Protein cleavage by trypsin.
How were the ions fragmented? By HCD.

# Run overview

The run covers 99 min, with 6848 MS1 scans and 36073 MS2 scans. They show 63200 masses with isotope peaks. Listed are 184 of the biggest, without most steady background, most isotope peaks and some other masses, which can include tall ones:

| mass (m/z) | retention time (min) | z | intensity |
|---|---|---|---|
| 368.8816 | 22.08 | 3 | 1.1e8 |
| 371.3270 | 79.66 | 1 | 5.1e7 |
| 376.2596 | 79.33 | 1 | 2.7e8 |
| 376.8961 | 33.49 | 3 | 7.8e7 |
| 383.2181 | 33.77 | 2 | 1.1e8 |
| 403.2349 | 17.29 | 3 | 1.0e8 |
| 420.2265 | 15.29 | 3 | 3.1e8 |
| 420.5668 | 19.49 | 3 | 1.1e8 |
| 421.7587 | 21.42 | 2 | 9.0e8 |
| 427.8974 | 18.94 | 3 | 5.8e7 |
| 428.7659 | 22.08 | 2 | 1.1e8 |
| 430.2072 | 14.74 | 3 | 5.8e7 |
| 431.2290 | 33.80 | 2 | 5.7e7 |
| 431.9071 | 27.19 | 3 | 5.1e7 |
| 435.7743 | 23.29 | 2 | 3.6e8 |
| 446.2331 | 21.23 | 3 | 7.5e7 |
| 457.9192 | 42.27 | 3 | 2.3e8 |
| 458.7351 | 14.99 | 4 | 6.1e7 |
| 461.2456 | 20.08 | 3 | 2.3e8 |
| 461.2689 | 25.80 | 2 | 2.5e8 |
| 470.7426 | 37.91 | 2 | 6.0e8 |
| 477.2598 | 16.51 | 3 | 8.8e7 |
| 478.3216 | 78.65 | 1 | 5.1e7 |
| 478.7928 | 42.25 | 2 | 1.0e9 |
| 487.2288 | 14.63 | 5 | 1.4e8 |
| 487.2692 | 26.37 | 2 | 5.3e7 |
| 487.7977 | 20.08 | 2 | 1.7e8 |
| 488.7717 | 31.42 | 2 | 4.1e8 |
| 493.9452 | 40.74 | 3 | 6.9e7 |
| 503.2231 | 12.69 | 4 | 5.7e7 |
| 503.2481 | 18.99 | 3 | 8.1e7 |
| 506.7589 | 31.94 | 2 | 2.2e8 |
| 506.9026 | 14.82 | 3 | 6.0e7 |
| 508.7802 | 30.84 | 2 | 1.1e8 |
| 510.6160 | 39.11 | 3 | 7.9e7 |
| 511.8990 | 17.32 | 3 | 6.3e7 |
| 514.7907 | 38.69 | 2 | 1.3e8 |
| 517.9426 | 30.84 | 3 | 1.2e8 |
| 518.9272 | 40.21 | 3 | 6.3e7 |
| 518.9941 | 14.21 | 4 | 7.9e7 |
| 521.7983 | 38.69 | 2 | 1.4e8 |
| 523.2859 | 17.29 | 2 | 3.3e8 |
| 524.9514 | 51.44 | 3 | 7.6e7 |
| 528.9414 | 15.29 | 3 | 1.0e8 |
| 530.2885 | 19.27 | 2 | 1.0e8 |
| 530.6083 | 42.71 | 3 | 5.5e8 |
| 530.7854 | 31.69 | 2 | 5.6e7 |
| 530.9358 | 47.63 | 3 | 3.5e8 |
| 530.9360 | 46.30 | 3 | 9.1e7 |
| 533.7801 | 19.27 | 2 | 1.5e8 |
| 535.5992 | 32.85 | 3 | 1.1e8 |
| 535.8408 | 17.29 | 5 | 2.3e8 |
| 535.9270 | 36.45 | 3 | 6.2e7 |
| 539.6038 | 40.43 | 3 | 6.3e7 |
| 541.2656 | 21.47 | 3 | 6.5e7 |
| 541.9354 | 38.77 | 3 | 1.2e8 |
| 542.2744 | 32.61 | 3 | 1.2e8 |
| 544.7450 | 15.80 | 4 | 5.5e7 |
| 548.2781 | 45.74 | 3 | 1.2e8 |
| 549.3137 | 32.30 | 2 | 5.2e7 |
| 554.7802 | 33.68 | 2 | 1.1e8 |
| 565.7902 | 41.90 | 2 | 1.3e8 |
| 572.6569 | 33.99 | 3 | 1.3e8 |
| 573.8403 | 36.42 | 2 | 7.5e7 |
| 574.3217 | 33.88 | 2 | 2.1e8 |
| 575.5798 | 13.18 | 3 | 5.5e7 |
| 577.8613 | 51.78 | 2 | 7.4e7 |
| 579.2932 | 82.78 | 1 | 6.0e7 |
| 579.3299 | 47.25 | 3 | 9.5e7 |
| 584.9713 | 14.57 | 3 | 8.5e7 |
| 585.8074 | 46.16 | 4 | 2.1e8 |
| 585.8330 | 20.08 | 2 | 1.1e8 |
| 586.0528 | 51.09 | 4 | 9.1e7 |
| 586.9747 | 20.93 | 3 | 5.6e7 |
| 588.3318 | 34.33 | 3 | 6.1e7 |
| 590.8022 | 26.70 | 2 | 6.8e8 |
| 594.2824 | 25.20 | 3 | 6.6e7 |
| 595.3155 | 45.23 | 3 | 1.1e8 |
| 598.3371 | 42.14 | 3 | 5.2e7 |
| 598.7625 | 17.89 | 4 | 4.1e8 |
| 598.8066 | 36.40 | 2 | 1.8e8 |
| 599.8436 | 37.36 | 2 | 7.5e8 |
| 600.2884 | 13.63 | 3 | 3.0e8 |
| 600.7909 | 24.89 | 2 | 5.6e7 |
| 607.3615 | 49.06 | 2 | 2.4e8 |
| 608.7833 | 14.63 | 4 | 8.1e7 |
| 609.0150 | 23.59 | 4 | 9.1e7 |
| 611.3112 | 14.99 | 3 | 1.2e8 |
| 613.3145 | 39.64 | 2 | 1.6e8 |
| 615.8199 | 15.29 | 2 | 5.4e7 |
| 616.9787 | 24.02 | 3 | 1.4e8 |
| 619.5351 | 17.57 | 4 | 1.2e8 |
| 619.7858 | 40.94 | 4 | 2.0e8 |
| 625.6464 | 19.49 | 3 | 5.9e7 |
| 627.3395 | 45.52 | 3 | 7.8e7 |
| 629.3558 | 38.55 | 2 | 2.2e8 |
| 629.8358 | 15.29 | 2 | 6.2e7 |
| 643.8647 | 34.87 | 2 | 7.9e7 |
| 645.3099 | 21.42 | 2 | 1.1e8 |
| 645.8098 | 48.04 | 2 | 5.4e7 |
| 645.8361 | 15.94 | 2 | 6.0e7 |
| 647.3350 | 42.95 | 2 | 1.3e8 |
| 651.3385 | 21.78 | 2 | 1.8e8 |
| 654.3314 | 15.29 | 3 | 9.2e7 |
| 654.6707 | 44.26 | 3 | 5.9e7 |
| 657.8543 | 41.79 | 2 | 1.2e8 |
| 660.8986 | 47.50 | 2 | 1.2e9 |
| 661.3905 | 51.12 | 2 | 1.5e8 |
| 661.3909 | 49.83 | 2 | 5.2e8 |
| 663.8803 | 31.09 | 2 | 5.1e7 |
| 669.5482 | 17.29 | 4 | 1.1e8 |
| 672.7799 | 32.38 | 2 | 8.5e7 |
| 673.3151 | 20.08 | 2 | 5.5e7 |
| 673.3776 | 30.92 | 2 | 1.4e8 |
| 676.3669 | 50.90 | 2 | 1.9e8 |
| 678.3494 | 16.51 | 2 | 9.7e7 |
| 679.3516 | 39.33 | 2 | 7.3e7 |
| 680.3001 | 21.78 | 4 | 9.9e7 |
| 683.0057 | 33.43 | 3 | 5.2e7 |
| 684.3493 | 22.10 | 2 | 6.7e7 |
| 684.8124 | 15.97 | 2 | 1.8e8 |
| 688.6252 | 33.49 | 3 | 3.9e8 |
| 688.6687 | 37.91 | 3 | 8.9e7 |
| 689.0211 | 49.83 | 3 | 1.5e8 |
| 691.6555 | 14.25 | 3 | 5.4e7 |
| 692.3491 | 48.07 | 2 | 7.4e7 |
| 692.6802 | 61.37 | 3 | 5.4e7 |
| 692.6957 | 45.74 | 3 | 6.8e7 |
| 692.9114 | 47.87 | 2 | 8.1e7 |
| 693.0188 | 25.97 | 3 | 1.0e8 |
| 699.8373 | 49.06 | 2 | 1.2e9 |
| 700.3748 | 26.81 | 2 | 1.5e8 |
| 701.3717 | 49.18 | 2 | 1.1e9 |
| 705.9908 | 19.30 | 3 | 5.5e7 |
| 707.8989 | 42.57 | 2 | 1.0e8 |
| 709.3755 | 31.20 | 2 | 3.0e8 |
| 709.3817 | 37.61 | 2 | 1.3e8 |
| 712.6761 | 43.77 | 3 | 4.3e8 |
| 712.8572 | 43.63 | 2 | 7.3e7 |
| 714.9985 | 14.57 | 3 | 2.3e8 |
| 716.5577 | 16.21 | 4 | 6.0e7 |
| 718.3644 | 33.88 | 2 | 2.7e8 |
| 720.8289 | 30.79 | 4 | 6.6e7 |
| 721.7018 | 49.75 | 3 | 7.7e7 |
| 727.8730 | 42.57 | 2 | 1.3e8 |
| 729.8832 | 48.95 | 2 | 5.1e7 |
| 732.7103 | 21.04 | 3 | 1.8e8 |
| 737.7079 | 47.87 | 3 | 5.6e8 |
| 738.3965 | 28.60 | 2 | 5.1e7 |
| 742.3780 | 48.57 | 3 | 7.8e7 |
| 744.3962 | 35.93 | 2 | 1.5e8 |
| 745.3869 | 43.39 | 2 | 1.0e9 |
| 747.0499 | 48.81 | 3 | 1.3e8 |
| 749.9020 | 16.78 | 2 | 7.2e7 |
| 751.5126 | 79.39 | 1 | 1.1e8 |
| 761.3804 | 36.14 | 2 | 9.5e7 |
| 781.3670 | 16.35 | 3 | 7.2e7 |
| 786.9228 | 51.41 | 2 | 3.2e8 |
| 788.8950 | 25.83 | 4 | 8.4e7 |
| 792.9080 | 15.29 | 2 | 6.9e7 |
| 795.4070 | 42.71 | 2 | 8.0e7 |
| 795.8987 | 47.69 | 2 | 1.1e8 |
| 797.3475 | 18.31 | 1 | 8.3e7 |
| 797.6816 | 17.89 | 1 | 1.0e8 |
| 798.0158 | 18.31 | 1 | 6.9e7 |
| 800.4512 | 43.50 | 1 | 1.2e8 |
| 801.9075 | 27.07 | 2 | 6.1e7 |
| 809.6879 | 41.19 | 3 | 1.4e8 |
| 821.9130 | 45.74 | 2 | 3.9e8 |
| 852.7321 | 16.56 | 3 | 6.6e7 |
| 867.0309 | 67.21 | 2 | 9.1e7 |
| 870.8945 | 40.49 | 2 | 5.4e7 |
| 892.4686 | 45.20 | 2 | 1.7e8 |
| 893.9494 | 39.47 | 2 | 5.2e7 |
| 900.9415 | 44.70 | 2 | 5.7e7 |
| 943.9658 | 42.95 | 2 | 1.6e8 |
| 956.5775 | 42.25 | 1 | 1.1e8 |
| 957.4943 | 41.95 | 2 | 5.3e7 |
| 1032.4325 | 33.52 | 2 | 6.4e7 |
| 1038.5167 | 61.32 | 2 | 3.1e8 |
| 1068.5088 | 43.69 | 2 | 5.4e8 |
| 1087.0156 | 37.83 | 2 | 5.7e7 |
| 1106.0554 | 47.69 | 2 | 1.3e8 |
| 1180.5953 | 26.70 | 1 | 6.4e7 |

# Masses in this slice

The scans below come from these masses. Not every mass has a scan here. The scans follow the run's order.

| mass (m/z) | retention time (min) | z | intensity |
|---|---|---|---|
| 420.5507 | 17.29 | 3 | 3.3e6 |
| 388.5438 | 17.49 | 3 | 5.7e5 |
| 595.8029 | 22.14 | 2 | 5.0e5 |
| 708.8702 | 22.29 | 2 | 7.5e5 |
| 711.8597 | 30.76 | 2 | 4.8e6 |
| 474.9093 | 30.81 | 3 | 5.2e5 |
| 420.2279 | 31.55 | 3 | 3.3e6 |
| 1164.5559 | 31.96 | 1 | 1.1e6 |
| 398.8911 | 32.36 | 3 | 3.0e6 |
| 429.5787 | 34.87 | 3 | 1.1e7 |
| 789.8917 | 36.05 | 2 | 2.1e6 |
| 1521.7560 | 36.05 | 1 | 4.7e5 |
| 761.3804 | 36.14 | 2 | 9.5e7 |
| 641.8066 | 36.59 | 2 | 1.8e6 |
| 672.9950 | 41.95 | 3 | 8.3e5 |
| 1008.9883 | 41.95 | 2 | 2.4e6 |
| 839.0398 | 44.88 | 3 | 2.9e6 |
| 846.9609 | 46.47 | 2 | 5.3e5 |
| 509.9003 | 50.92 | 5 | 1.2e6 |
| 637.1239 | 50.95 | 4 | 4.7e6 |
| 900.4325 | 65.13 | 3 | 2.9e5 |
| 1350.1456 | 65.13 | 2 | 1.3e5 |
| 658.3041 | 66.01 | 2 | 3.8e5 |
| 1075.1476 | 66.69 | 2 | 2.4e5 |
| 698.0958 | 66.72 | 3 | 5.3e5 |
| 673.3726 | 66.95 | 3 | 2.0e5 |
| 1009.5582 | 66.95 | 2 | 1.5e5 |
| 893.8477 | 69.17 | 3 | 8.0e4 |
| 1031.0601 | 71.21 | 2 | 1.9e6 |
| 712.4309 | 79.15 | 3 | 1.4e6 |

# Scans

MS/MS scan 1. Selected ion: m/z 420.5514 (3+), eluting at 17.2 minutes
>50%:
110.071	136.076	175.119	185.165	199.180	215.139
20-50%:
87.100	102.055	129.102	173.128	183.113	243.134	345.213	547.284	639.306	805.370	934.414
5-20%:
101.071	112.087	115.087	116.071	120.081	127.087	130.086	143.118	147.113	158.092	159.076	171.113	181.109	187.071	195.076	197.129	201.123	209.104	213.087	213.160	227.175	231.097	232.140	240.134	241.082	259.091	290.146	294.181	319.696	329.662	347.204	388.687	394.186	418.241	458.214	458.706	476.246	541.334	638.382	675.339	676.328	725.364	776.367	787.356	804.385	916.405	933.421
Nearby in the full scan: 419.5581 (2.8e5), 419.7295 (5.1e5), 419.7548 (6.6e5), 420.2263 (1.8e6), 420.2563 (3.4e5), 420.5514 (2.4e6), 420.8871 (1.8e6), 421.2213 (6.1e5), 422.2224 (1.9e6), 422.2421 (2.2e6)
Peaks accounted for:
y1 +R	175.119
y3 +TA	347.204
y4 +E	476.246
y5 +Y	639.306
y6 +H	776.367
y6(2+)	388.687
b2 +IL	227.175
y1-17	158.092
a2	199.180
Imm-E	102.055
Imm-H	110.071
Imm-R-17	112.087
Imm-Y	136.076
Possible sequences:
  ILGEAHYETAR [99%]

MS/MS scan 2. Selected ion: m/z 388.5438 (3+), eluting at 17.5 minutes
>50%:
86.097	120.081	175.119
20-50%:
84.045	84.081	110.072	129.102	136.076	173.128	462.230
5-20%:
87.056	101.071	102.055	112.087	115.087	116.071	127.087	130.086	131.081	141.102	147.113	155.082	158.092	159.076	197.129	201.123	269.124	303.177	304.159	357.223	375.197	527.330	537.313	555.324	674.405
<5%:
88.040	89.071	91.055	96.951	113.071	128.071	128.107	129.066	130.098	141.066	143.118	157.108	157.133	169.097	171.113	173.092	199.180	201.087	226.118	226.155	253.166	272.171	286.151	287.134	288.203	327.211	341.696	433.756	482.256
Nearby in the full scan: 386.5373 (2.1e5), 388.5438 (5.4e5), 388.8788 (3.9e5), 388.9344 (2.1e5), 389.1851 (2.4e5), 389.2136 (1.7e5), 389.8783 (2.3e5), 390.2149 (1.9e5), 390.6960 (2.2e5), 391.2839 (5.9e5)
Peaks accounted for:
y1 +R	175.119
y2 +E	304.159
y3 +A	375.197
y4 +S	462.230
y8(2+)	482.256
b2 +SI	201.123
b3 +R	357.223
b5 +PT	555.324
y1-18	157.108
y1-17	158.092
y2-18	286.151
y2-17	287.134
b5-18	537.313
a2	173.128
a5	527.330
SA-28 internal	131.081
SA-18 internal	141.066
SA internal	159.076
AE-28 internal	173.092
AE internal	201.087
Imm-E-18	84.045
Imm-L/I	86.097
Imm-E	102.055
Imm-R-17	112.087
Imm-F	120.081
Possible sequences:
  SIRPTFSAER [99%]

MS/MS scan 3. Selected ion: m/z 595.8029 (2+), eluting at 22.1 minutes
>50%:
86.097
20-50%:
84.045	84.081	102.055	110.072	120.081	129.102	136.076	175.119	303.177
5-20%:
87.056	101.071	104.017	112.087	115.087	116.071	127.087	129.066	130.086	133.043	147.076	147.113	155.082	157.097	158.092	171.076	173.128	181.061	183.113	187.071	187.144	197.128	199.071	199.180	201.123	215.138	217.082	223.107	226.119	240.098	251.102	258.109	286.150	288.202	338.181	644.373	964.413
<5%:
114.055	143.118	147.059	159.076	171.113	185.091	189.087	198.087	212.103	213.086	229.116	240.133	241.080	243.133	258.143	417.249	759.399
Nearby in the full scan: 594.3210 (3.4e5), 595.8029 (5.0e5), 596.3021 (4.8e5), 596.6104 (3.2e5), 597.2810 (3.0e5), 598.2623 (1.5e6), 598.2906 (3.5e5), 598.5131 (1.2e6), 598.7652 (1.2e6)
Peaks accounted for:
y1 +R	175.119
y2 +Q	303.177
y5 +LID	644.373
y6 +D	759.399
b2 +VG	157.097
y1-17	158.092
y2-17	286.150
b3-18	226.119
a2	129.102
Imm-Q-17	84.045
Imm-L/I	86.097
Imm-Q	101.071
Imm-R-17	112.087
Possible sequences:
  VGSSTDLIDQR [99%]

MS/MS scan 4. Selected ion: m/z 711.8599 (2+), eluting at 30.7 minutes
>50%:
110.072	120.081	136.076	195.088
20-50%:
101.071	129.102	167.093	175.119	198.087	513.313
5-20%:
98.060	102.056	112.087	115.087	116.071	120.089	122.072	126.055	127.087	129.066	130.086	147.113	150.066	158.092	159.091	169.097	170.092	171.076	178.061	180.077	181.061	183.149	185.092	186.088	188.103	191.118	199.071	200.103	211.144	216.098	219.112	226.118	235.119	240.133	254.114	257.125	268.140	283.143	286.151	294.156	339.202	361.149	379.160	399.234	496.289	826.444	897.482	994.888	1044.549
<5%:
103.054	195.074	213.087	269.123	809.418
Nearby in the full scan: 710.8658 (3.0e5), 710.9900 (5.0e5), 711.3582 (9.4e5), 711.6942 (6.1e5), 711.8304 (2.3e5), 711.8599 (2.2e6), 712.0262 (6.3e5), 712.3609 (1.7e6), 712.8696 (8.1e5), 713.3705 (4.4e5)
Peaks accounted for:
y1 +R	175.119
y4 +PLQ	513.313
y7 +NAQ	826.444
y8 +A	897.482
y9 +F	1044.549
b2 +QS	216.098
b3 +Y	379.160
y1-17	158.092
y2-17	286.151
y3-17	399.234
y4-17	496.289
y7-17	809.418
b2-18	198.087
b2-17	199.071
b3-18	361.149
a1	101.071
a2	188.103
PL-28 internal	183.149
AN internal	186.088
FA-28 internal	191.118
AQ internal	200.103
PL internal	211.144
FA internal	219.112
QP internal	226.118
ANA internal	257.125
QPL internal	339.202
Imm-R-17	112.087
Imm-F	120.081
Imm-Y	136.076
Possible sequences:
  QSYFANAQPLQR [99%]

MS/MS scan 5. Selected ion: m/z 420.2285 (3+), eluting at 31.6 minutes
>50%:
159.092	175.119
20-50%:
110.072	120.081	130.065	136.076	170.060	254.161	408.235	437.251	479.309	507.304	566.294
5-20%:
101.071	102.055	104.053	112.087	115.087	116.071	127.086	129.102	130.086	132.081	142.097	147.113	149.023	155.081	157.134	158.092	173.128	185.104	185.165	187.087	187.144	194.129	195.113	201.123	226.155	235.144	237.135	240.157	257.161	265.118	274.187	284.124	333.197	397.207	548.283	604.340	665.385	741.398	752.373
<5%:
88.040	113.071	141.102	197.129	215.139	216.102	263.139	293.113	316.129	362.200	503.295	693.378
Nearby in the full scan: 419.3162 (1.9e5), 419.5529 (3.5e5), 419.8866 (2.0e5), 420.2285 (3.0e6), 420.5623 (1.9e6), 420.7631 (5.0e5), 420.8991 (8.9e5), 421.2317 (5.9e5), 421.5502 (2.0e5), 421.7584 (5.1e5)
Peaks accounted for:
y1 +R	175.119
y2 +V	274.187
y3 +Y	437.251
y4 +E	566.294
y5 +W	752.373
b2 +PR	254.161
b4 +PG	408.235
b5 +V	507.304
b6 +W	693.378
y1-17	158.092
y2-17	257.161
y4-18	548.283
b2-17	237.135
a5	479.309
a6	665.385
PG-28 internal	127.086
PG internal	155.081
YV-28 internal	235.144
YV internal	263.139
EY-28 internal	265.118
EY internal	293.113
WE internal	316.129
Imm-E	102.055
Imm-R-17	112.087
Imm-Y	136.076
Imm-W	159.092
Possible sequences:
  PRPGVWEYVR [99%]

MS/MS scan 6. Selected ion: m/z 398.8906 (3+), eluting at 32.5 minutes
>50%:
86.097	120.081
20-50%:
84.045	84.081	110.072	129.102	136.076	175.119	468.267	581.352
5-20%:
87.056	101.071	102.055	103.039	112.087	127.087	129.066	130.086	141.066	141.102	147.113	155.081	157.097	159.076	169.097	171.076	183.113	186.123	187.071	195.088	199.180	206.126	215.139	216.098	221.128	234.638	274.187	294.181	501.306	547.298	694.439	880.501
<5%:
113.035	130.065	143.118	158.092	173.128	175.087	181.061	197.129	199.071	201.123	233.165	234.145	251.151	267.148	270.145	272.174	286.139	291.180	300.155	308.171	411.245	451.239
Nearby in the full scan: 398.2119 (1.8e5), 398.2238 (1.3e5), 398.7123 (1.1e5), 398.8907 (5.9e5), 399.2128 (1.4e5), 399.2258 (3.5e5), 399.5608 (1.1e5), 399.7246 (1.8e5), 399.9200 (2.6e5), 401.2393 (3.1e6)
Peaks accounted for:
y1 +R	175.119
y2 +V	274.187
y3 +H	411.245
y3(2+)	206.126
y4 +G	468.267
y4(2+)	234.638
y5 +L	581.352
y5(2+)	291.180
y6 +L	694.439
y8 +GE	880.501
b2 +TN	216.098
y1-17	158.092
y4-17	451.239
b2-17	199.071
VGE internal	286.139
GEL internal	300.155
LGH internal	308.171
Imm-E-18	84.045
Imm-L/I	86.097
Imm-N	87.056
Imm-E	102.055
Imm-H	110.072
Imm-R-17	112.087
Possible sequences:
  TNVGELLGHVR [99%]

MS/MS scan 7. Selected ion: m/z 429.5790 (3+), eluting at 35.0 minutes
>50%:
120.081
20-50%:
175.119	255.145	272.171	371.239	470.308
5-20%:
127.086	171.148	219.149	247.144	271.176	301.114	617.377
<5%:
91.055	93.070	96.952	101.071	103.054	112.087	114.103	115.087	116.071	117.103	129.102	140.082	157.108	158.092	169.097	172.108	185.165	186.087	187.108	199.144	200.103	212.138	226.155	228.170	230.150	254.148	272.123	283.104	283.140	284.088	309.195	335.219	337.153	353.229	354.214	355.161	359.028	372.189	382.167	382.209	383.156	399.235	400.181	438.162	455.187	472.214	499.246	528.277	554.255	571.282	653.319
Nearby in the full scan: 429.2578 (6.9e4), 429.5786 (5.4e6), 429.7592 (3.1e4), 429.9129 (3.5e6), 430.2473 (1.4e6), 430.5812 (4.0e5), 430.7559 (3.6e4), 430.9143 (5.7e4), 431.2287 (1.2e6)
Peaks accounted for:
y1 +R	175.119
y2 +P	272.171
y3 +V	371.239
y4 +V	470.308
y5 +F	617.377
y5(2+)	309.195
b2 +VK(carb)	271.176
b3 +Q	399.235
b5 +GD	571.282
y1-18	157.108
y1-17	158.092
y2-17	255.145
y3-18	353.229
y3-17	354.214
b2-17	254.148
b2-18(2+)	127.086
b3-17	382.209
b5-17	554.255
b6-17	653.319
VV-28 internal	171.148
QG internal	186.087
VV internal	199.144
VF-28 internal	219.149
VF internal	247.144
GDV internal	272.123
QGD internal	301.114
QGDV internal	400.181
K(carb)QGD internal	472.214
Imm-Q	101.071
Imm-R-17	112.087
Imm-F	120.081
Possible sequences:
  VK(carb)QGDVFVVPR [65%]
  (carb)-VKQGDVFVVPR [25%]
Too few site-determining ions to place the modification firmly.

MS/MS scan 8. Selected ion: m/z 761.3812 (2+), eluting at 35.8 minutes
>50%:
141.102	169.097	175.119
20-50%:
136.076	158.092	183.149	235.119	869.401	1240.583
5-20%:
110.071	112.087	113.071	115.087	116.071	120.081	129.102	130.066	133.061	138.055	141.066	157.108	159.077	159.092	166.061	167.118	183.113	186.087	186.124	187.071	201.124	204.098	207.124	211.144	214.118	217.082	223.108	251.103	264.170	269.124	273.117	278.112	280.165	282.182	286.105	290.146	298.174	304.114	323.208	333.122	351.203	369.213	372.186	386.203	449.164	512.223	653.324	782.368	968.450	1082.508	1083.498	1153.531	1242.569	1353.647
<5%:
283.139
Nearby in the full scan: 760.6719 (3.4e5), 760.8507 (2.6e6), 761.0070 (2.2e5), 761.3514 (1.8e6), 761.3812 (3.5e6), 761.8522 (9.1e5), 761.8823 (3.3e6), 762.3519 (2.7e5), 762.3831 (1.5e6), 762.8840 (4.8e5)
Peaks accounted for:
y1 +R	175.119
y2 +D	290.146
y5 +SYL	653.324
y6 +E	782.368
y7 +S	869.401
y9 +NV	1082.508
y11 +SA	1240.583
y12 +L	1353.647
b2 +AP	169.097
b3 +L	282.182
b4 +S	369.213
y1-18	157.108
y1-17	158.092
y2-17	273.117
y3-17	386.203
b3-18	264.170
b4-18	351.203
a2	141.102
SA-18 internal	141.066
SA internal	159.077
LS-18 internal	183.113
PL-28 internal	183.149
AN internal	186.087
NV-28 internal	186.124
LS internal	201.124
PL internal	211.144
NV internal	214.118
SE internal	217.082
SY-28 internal	223.108
SY internal	251.103
PLS-18 internal	280.165
SES-18 internal	286.105
PLS internal	298.174
SES internal	304.114
SANV internal	372.186
Imm-R-17	112.087
Imm-Y	136.076
Possible sequences:
  APLSANVSESYLDR [99%]

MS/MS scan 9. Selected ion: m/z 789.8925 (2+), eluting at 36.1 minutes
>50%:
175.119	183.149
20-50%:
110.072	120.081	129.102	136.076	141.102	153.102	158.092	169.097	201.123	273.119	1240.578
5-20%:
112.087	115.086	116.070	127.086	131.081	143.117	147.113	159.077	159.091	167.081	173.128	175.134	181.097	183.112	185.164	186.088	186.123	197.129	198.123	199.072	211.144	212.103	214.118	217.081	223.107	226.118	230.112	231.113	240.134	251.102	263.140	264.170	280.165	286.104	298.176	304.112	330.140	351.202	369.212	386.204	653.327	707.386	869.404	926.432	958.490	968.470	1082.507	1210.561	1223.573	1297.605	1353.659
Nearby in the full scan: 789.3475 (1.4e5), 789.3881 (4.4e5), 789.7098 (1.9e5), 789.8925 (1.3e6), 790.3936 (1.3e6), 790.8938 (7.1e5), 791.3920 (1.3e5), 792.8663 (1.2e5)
Peaks accounted for: -
Possible sequences: not identified

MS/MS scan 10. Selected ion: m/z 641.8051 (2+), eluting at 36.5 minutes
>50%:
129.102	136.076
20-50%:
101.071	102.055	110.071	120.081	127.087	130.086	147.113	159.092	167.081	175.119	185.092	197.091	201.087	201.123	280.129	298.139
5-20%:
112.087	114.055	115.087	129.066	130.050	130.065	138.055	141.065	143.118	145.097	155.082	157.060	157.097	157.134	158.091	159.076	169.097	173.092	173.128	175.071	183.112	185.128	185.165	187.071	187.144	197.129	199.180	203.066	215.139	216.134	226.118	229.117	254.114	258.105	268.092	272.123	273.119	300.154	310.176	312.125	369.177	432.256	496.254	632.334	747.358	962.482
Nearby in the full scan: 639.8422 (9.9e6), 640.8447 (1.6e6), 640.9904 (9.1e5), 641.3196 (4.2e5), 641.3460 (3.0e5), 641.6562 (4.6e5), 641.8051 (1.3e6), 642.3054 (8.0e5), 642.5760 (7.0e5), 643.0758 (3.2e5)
Peaks accounted for:
y1 +K	147.113
y2 +Y	310.176
y3 +W	496.254
b1 +(ac)-A	114.055
y1-18	129.102
y1-17	130.086
b2-18	197.091
b3-18	298.139
b4-18	369.177
NSA internal	273.119
Imm-Y	136.076
Imm-W	159.092
Possible sequences:
  (ac)-ATTAAGNSAWYK [90%]

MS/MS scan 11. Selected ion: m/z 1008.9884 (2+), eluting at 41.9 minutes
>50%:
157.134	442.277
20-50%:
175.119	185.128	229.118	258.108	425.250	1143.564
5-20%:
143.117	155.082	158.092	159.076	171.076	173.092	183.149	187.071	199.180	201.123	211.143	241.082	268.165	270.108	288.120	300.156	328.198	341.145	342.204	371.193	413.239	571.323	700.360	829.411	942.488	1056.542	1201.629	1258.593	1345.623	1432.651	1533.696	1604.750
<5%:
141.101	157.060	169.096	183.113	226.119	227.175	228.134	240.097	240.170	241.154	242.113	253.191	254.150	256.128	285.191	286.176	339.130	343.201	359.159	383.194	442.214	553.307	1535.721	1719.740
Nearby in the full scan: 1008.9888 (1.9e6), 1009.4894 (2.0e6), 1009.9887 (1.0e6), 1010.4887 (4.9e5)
Peaks accounted for:
y1 +R	175.119
y4 +PGI	442.277
y5 +E	571.323
y6 +E	700.360
y7 +E	829.411
y8 +L	942.488
y9 +N	1056.542
y10 +S	1143.564
y11 +D	1258.593
y12 +S	1345.623
y13 +S	1432.651
y14 +T	1533.696
y15 +A	1604.750
b2 +AL	185.128
b4 +ID	413.239
y1-17	158.092
y3-17	328.198
y4-17	425.250
y5-18	553.307
a2	157.134
PG internal	155.082
DA-28 internal	159.076
AT internal	173.092
DA internal	187.071
LI-28 internal	199.180
ID-28 internal	201.123
LI internal	227.175
NL internal	228.134
ID internal	229.118
PGI internal	268.165
DAT-18 internal	270.108
DAT internal	288.120
IDA internal	300.156
LID internal	342.204
Possible sequences:
  ALIDATSSDSNLEEEPGIR [99%]

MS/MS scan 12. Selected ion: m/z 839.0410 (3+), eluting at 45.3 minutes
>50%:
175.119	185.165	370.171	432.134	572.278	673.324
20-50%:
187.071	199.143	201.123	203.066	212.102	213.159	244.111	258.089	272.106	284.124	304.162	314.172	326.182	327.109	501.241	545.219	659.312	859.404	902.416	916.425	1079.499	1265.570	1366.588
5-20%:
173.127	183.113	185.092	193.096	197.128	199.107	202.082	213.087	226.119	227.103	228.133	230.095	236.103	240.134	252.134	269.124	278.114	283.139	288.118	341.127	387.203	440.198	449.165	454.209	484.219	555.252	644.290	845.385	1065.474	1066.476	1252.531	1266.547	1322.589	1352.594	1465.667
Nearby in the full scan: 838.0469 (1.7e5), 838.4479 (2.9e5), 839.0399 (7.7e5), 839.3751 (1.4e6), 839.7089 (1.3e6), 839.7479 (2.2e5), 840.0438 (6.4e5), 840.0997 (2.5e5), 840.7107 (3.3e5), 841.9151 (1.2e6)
Peaks accounted for: -
Possible sequences: not identified

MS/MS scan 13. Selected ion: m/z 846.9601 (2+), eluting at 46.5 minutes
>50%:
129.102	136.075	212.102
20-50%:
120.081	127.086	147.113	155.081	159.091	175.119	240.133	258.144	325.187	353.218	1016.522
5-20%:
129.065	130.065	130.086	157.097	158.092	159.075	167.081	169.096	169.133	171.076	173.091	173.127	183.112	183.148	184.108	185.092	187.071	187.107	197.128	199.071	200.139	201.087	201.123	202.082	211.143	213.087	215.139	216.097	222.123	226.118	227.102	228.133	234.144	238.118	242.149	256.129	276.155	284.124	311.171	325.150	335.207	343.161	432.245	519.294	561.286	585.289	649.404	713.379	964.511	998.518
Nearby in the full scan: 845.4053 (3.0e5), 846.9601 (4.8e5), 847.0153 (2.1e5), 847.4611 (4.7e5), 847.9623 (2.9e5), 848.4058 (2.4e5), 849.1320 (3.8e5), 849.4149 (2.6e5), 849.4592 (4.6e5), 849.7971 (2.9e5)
Peaks accounted for:
y1 +K	147.113
y2 +E	276.155
y4 +GV	432.245
y5 +E	561.286
y10	1016.522
b2 +(pyro)-QK	240.133
b3 +L	353.218
y1-18	129.102
y1-17	130.086
y2-18	258.144
y10-18	998.518
b2-18	222.123
b3-18	335.207
PGT-18 internal	238.118
PGT internal	256.129
LPN internal	325.187
PGTS internal	343.161
PGTSIE internal	585.289
Possible sequences:
  (pyro)-QKLPNLPGTSIEGVEK [90%]

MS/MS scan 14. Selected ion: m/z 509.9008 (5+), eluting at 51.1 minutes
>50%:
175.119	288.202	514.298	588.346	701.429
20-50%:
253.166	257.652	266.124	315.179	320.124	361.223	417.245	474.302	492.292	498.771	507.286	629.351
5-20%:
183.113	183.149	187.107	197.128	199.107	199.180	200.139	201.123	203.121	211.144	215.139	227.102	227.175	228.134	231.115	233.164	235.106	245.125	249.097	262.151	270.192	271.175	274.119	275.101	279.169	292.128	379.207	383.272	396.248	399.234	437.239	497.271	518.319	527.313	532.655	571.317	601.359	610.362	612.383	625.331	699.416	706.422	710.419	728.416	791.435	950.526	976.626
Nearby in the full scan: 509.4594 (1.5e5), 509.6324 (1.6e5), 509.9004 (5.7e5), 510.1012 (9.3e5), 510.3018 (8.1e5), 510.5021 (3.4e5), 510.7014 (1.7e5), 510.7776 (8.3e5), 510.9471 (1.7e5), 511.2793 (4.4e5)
Peaks accounted for:
y1 +R	175.119
y2 +I	288.202
y3 +E	417.245
y4 +P	514.298
y4(2+)	257.652
y8	950.526
y10(2+) +IR	610.362
y12(2+) +SL	710.419
b2 +HQ	266.124
b3 +I	379.207
b4 +I	492.292
b5 +H	629.351
b5(2+)	315.179
b6 +V	728.416
b9(2+) +K(carb)GG	507.286
b14(3+)	532.655
y2-18	270.192
y2-17	271.175
y3-18	399.234
y4-17	497.271
y5-18	625.331
y10-18(2+)	601.359
b2-17	249.097
b9-17(2+)	498.771
LS-18 internal	183.113
PL-28 internal	183.149
EP-28 internal	199.107
II-28 internal	199.180
LS internal	201.123
PL internal	211.144
EP internal	227.102
II internal	227.175
GGL internal	228.134
PPLE internal	437.239
Possible sequences:
  HQIIHVK(carb)GGLSLIRPPLEPEIR [85%]

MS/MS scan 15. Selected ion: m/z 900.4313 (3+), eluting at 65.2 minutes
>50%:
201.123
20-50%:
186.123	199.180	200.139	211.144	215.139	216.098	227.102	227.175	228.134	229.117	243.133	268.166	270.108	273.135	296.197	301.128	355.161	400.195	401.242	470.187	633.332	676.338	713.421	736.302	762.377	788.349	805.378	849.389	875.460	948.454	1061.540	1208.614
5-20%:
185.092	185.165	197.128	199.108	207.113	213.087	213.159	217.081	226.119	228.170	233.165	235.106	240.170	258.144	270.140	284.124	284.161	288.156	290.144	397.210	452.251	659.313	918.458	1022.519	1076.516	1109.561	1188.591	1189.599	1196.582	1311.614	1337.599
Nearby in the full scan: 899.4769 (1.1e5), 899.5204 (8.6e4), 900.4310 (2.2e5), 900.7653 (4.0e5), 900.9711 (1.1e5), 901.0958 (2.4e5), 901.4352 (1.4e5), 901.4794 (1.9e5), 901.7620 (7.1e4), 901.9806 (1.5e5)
Peaks accounted for: -
Possible sequences: no reliable match

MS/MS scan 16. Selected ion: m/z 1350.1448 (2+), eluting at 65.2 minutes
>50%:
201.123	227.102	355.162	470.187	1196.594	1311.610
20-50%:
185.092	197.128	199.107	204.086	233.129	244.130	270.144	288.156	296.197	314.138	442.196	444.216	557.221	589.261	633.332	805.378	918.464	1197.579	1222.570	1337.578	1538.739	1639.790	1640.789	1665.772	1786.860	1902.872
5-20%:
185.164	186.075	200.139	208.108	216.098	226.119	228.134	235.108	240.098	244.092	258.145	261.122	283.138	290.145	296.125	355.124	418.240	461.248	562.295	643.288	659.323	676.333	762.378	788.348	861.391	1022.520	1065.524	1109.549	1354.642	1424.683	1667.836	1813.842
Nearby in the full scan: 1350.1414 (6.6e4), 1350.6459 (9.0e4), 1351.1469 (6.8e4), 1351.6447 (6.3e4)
Peaks accounted for: -
Possible sequences: unassigned

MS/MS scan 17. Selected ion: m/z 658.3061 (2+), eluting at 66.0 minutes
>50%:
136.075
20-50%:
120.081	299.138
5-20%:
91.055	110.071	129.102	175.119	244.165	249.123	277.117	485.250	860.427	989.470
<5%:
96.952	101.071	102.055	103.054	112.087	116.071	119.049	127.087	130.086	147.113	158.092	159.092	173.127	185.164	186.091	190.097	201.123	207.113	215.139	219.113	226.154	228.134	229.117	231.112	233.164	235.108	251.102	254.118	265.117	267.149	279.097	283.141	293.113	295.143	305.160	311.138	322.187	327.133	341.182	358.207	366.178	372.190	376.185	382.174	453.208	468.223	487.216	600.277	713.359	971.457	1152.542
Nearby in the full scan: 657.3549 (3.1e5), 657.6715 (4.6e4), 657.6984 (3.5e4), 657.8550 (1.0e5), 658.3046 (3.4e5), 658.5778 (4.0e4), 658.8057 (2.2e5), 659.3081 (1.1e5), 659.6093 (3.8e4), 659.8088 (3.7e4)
Peaks accounted for:
y1 +R	175.119
y2 +F	322.187
y3 +Y	485.250
y4 +D	600.277
y5 +L	713.359
y6 +F	860.427
y7 +E	989.470
y8 +Y	1152.542
b2 +YY	327.133
y1-17	158.092
y2-17	305.160
y3-17	468.223
y7-18	971.457
a2	299.138
LD-28 internal	201.123
LD internal	229.117
EF-28 internal	249.123
DY-28 internal	251.102
YE-28 internal	265.117
EF internal	277.117
DY internal	279.097
YF-28 internal	283.141
YE internal	293.113
YF internal	311.138
FLD internal	376.185
Imm-E	102.055
Imm-R-17	112.087
Imm-F	120.081
Imm-Y	136.075
Possible sequences:
  YYEFLDYFR [99%]

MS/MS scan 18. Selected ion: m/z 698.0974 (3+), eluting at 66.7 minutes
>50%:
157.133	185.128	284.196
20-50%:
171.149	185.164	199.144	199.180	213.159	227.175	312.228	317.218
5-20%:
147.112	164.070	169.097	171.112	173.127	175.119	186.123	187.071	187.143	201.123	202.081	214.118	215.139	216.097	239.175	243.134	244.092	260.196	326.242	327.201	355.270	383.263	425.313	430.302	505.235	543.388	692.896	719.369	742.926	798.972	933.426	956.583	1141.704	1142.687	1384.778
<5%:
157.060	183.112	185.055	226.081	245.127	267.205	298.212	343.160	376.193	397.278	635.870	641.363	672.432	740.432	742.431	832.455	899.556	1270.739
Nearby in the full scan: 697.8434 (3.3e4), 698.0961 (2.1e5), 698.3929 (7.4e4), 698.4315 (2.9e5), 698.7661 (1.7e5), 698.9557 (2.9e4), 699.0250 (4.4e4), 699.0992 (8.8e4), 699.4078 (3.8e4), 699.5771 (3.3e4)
Peaks accounted for:
y1 +K	147.112
y2 +L	260.196
y3 +G	317.218
y4 +L	430.302
y5 +L	543.388
y6 +E	672.432
y8 +NL	899.556
y9 +G	956.583
y11 +GK	1141.704
y12 +E	1270.739
y12(2+)	635.870
y13 +N	1384.778
y13(2+)	692.896
y14(2+) +V	742.431
y15(2+) +L	798.972
b2 +AI	185.128
b3 +V	284.196
b4 +V	383.263
a2	157.133
a4	355.270
LG internal	171.112
VV-28 internal	171.149
IV-28 internal	185.164
GK internal	186.123
EG internal	187.071
VV internal	199.144
LL-28 internal	199.180
IV internal	213.159
VN internal	214.118
LE-28 internal	215.139
NE-28 internal	216.097
NE-18 internal	226.081
LL internal	227.175
LE internal	243.134
NE internal	244.092
IVV internal	312.228
VLL internal	326.242
LVN internal	327.201
VNE internal	343.160
LLGL internal	397.278
IVVL internal	425.313
y14(2+)+i	742.926
Possible sequences:
  AIVVLLVNEGKGNLELLGLK [99%]

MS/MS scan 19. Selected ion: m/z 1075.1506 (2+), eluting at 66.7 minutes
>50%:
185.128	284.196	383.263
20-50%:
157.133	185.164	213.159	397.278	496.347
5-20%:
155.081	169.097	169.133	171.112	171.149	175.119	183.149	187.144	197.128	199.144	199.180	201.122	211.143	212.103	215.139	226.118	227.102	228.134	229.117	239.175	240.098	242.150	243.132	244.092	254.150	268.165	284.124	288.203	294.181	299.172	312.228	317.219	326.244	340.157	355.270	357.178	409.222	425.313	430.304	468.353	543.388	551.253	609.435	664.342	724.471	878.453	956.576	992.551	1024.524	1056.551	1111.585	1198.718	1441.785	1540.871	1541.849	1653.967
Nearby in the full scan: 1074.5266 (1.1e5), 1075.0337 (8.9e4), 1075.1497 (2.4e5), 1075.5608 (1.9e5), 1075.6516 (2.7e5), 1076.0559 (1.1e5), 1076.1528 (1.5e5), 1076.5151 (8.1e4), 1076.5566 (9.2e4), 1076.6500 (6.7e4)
Compared with scan 18, the neutral mass is about 57.02 Da heavier. The peaks in common include scan 18's b2, b3, b4, y3, y4, y5 and y9. Shifted by that mass: scan 18's y11 to 1198.718, y13 to 1441.785.
Peaks accounted for:
y3 +GLK	317.219
y4 +L	430.304
y5 +L	543.388
y9	956.576
y11 +GK(cam)	1198.718
y13 +NE	1441.785
y14 +V	1540.871
y15 +L	1653.967
b2 +AI	185.128
b3 +V	284.196
b4 +V	383.263
b5 +L	496.347
b6 +L	609.435
a2	157.133
a4	355.270
a5	468.353
LG internal	171.112
VV-28 internal	171.149
IV-28 internal	185.164
VV internal	199.144
IV internal	213.159
LE-28 internal	215.139
NL internal	228.134
LE internal	243.132
NE internal	244.092
IVV internal	312.228
VLL internal	326.244
NLE internal	357.178
LLGL internal	397.278
IVVL internal	425.313
Possible sequences:
  AIVVLLVNEGK(cam)GNLELLGLK [70%]

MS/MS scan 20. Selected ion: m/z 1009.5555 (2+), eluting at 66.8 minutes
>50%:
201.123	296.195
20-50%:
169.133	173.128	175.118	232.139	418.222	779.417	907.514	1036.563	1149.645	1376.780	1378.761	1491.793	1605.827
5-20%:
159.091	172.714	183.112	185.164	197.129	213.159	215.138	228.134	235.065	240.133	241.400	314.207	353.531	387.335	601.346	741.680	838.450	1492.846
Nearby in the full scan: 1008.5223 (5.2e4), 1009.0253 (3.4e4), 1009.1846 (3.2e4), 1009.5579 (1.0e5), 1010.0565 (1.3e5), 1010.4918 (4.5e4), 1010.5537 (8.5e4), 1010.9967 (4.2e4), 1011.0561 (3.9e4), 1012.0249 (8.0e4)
Peaks accounted for:
y1 +R	175.118
y2 +G	232.139
y3 +W	418.222
y6 +TFL	779.417
y7 +K	907.514
y8 +E	1036.563
y9 +I	1149.645
y12 +GGI	1376.780
y13 +D	1491.793
y14 +N	1605.827
b2 +LS	201.123
b3 +L	314.207
b2-18	183.112
b3-18	296.195
a2	173.128
LV-28 internal	185.164
LV internal	213.159
GGI internal	228.134
Imm-W	159.091
Possible sequences:
  LSLVNDGGIIEKTFLWGR [99%]

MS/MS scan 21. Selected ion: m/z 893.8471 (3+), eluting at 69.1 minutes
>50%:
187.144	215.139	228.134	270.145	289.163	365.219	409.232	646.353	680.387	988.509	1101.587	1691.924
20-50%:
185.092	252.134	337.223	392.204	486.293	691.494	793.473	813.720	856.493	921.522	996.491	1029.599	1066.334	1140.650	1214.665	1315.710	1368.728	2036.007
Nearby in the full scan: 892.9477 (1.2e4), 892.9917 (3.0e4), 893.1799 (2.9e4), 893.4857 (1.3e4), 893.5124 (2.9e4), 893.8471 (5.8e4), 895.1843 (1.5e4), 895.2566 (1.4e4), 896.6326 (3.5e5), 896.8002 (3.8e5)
Peaks accounted for:
y3 +PHR	409.232
y6 +GTL	680.387
y7 +L	793.473
y8 +Q	921.522
y12	1368.728
b2 +LN	228.134
y3-17	392.204
PPG internal	252.134
PPGL internal	365.219
Possible sequences:
  LNLPPSPPGLPIIGNYLQLGTLPHR picked at isotope +2 [90%]

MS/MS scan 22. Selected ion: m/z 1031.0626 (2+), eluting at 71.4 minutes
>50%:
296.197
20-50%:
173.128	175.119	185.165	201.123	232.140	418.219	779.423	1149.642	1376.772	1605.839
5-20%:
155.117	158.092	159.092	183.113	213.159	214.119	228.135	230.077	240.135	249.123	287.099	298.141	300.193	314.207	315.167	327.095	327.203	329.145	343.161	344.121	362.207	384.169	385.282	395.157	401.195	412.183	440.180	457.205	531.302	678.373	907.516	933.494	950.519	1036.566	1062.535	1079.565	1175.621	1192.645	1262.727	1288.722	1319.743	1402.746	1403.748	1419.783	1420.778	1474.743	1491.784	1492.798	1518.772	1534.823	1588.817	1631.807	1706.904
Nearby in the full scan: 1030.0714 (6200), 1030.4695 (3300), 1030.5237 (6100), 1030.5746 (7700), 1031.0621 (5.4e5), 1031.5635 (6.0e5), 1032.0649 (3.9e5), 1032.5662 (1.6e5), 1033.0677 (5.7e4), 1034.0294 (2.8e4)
Peaks accounted for: -
Possible sequences: unidentified

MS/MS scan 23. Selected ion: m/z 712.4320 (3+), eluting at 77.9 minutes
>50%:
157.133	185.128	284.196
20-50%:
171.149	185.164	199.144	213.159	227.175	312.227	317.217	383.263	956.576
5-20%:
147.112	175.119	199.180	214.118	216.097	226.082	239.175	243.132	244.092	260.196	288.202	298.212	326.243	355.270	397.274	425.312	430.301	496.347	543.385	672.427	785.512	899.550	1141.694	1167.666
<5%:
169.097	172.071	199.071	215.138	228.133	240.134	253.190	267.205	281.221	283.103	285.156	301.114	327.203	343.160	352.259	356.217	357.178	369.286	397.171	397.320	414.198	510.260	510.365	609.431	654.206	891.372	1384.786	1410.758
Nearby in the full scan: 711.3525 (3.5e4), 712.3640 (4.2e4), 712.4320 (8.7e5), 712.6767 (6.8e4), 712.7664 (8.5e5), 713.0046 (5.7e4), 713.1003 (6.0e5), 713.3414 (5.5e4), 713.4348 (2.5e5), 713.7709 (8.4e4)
Peaks accounted for: -
Possible sequences: no reliable match

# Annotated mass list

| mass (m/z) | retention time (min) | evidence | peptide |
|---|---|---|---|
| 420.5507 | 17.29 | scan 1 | ILGEAHYETAR |
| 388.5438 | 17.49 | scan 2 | SIRPTFSAER |
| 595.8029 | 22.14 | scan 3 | VGSSTDLIDQR |
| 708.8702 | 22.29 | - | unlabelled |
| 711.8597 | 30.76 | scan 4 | QSYFANAQPLQR |
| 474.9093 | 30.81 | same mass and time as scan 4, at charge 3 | QSYFANAQPLQR |
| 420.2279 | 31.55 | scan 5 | PRPGVWEYVR |
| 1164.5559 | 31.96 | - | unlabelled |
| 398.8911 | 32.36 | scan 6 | TNVGELLGHVR |
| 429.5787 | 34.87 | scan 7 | VK(carb)QGDVFVVPR (site uncertain) |
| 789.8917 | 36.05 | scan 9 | unlabelled |
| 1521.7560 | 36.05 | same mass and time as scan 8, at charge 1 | APLSANVSESYLDR |
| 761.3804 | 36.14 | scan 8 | APLSANVSESYLDR |
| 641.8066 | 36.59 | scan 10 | (ac)-ATTAAGNSAWYK |
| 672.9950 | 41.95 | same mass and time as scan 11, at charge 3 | ALIDATSSDSNLEEEPGIR |
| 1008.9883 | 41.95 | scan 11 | ALIDATSSDSNLEEEPGIR |
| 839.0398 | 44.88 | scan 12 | unlabelled |
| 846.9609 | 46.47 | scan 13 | (pyro)-QKLPNLPGTSIEGVEK |
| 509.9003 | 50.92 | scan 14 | HQIIHVK(carb)GGLSLIRPPLEPEIR |
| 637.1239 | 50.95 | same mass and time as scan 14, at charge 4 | HQIIHVK(carb)GGLSLIRPPLEPEIR |
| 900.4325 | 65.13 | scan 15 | unlabelled |
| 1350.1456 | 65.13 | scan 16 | unlabelled |
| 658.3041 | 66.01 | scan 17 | YYEFLDYFR |
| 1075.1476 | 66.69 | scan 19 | AIVVLLVNEGK(cam)GNLELLGLK (uncertain) |
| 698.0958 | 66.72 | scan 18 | AIVVLLVNEGKGNLELLGLK |
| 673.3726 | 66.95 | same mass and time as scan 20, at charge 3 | LSLVNDGGIIEKTFLWGR |
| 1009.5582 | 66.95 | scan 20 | LSLVNDGGIIEKTFLWGR |
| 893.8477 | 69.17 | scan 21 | LNLPPSPPGLPIIGNYLQLGTLPHR picked at isotope +2 |
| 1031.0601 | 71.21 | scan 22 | unlabelled |
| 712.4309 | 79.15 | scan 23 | unlabelled |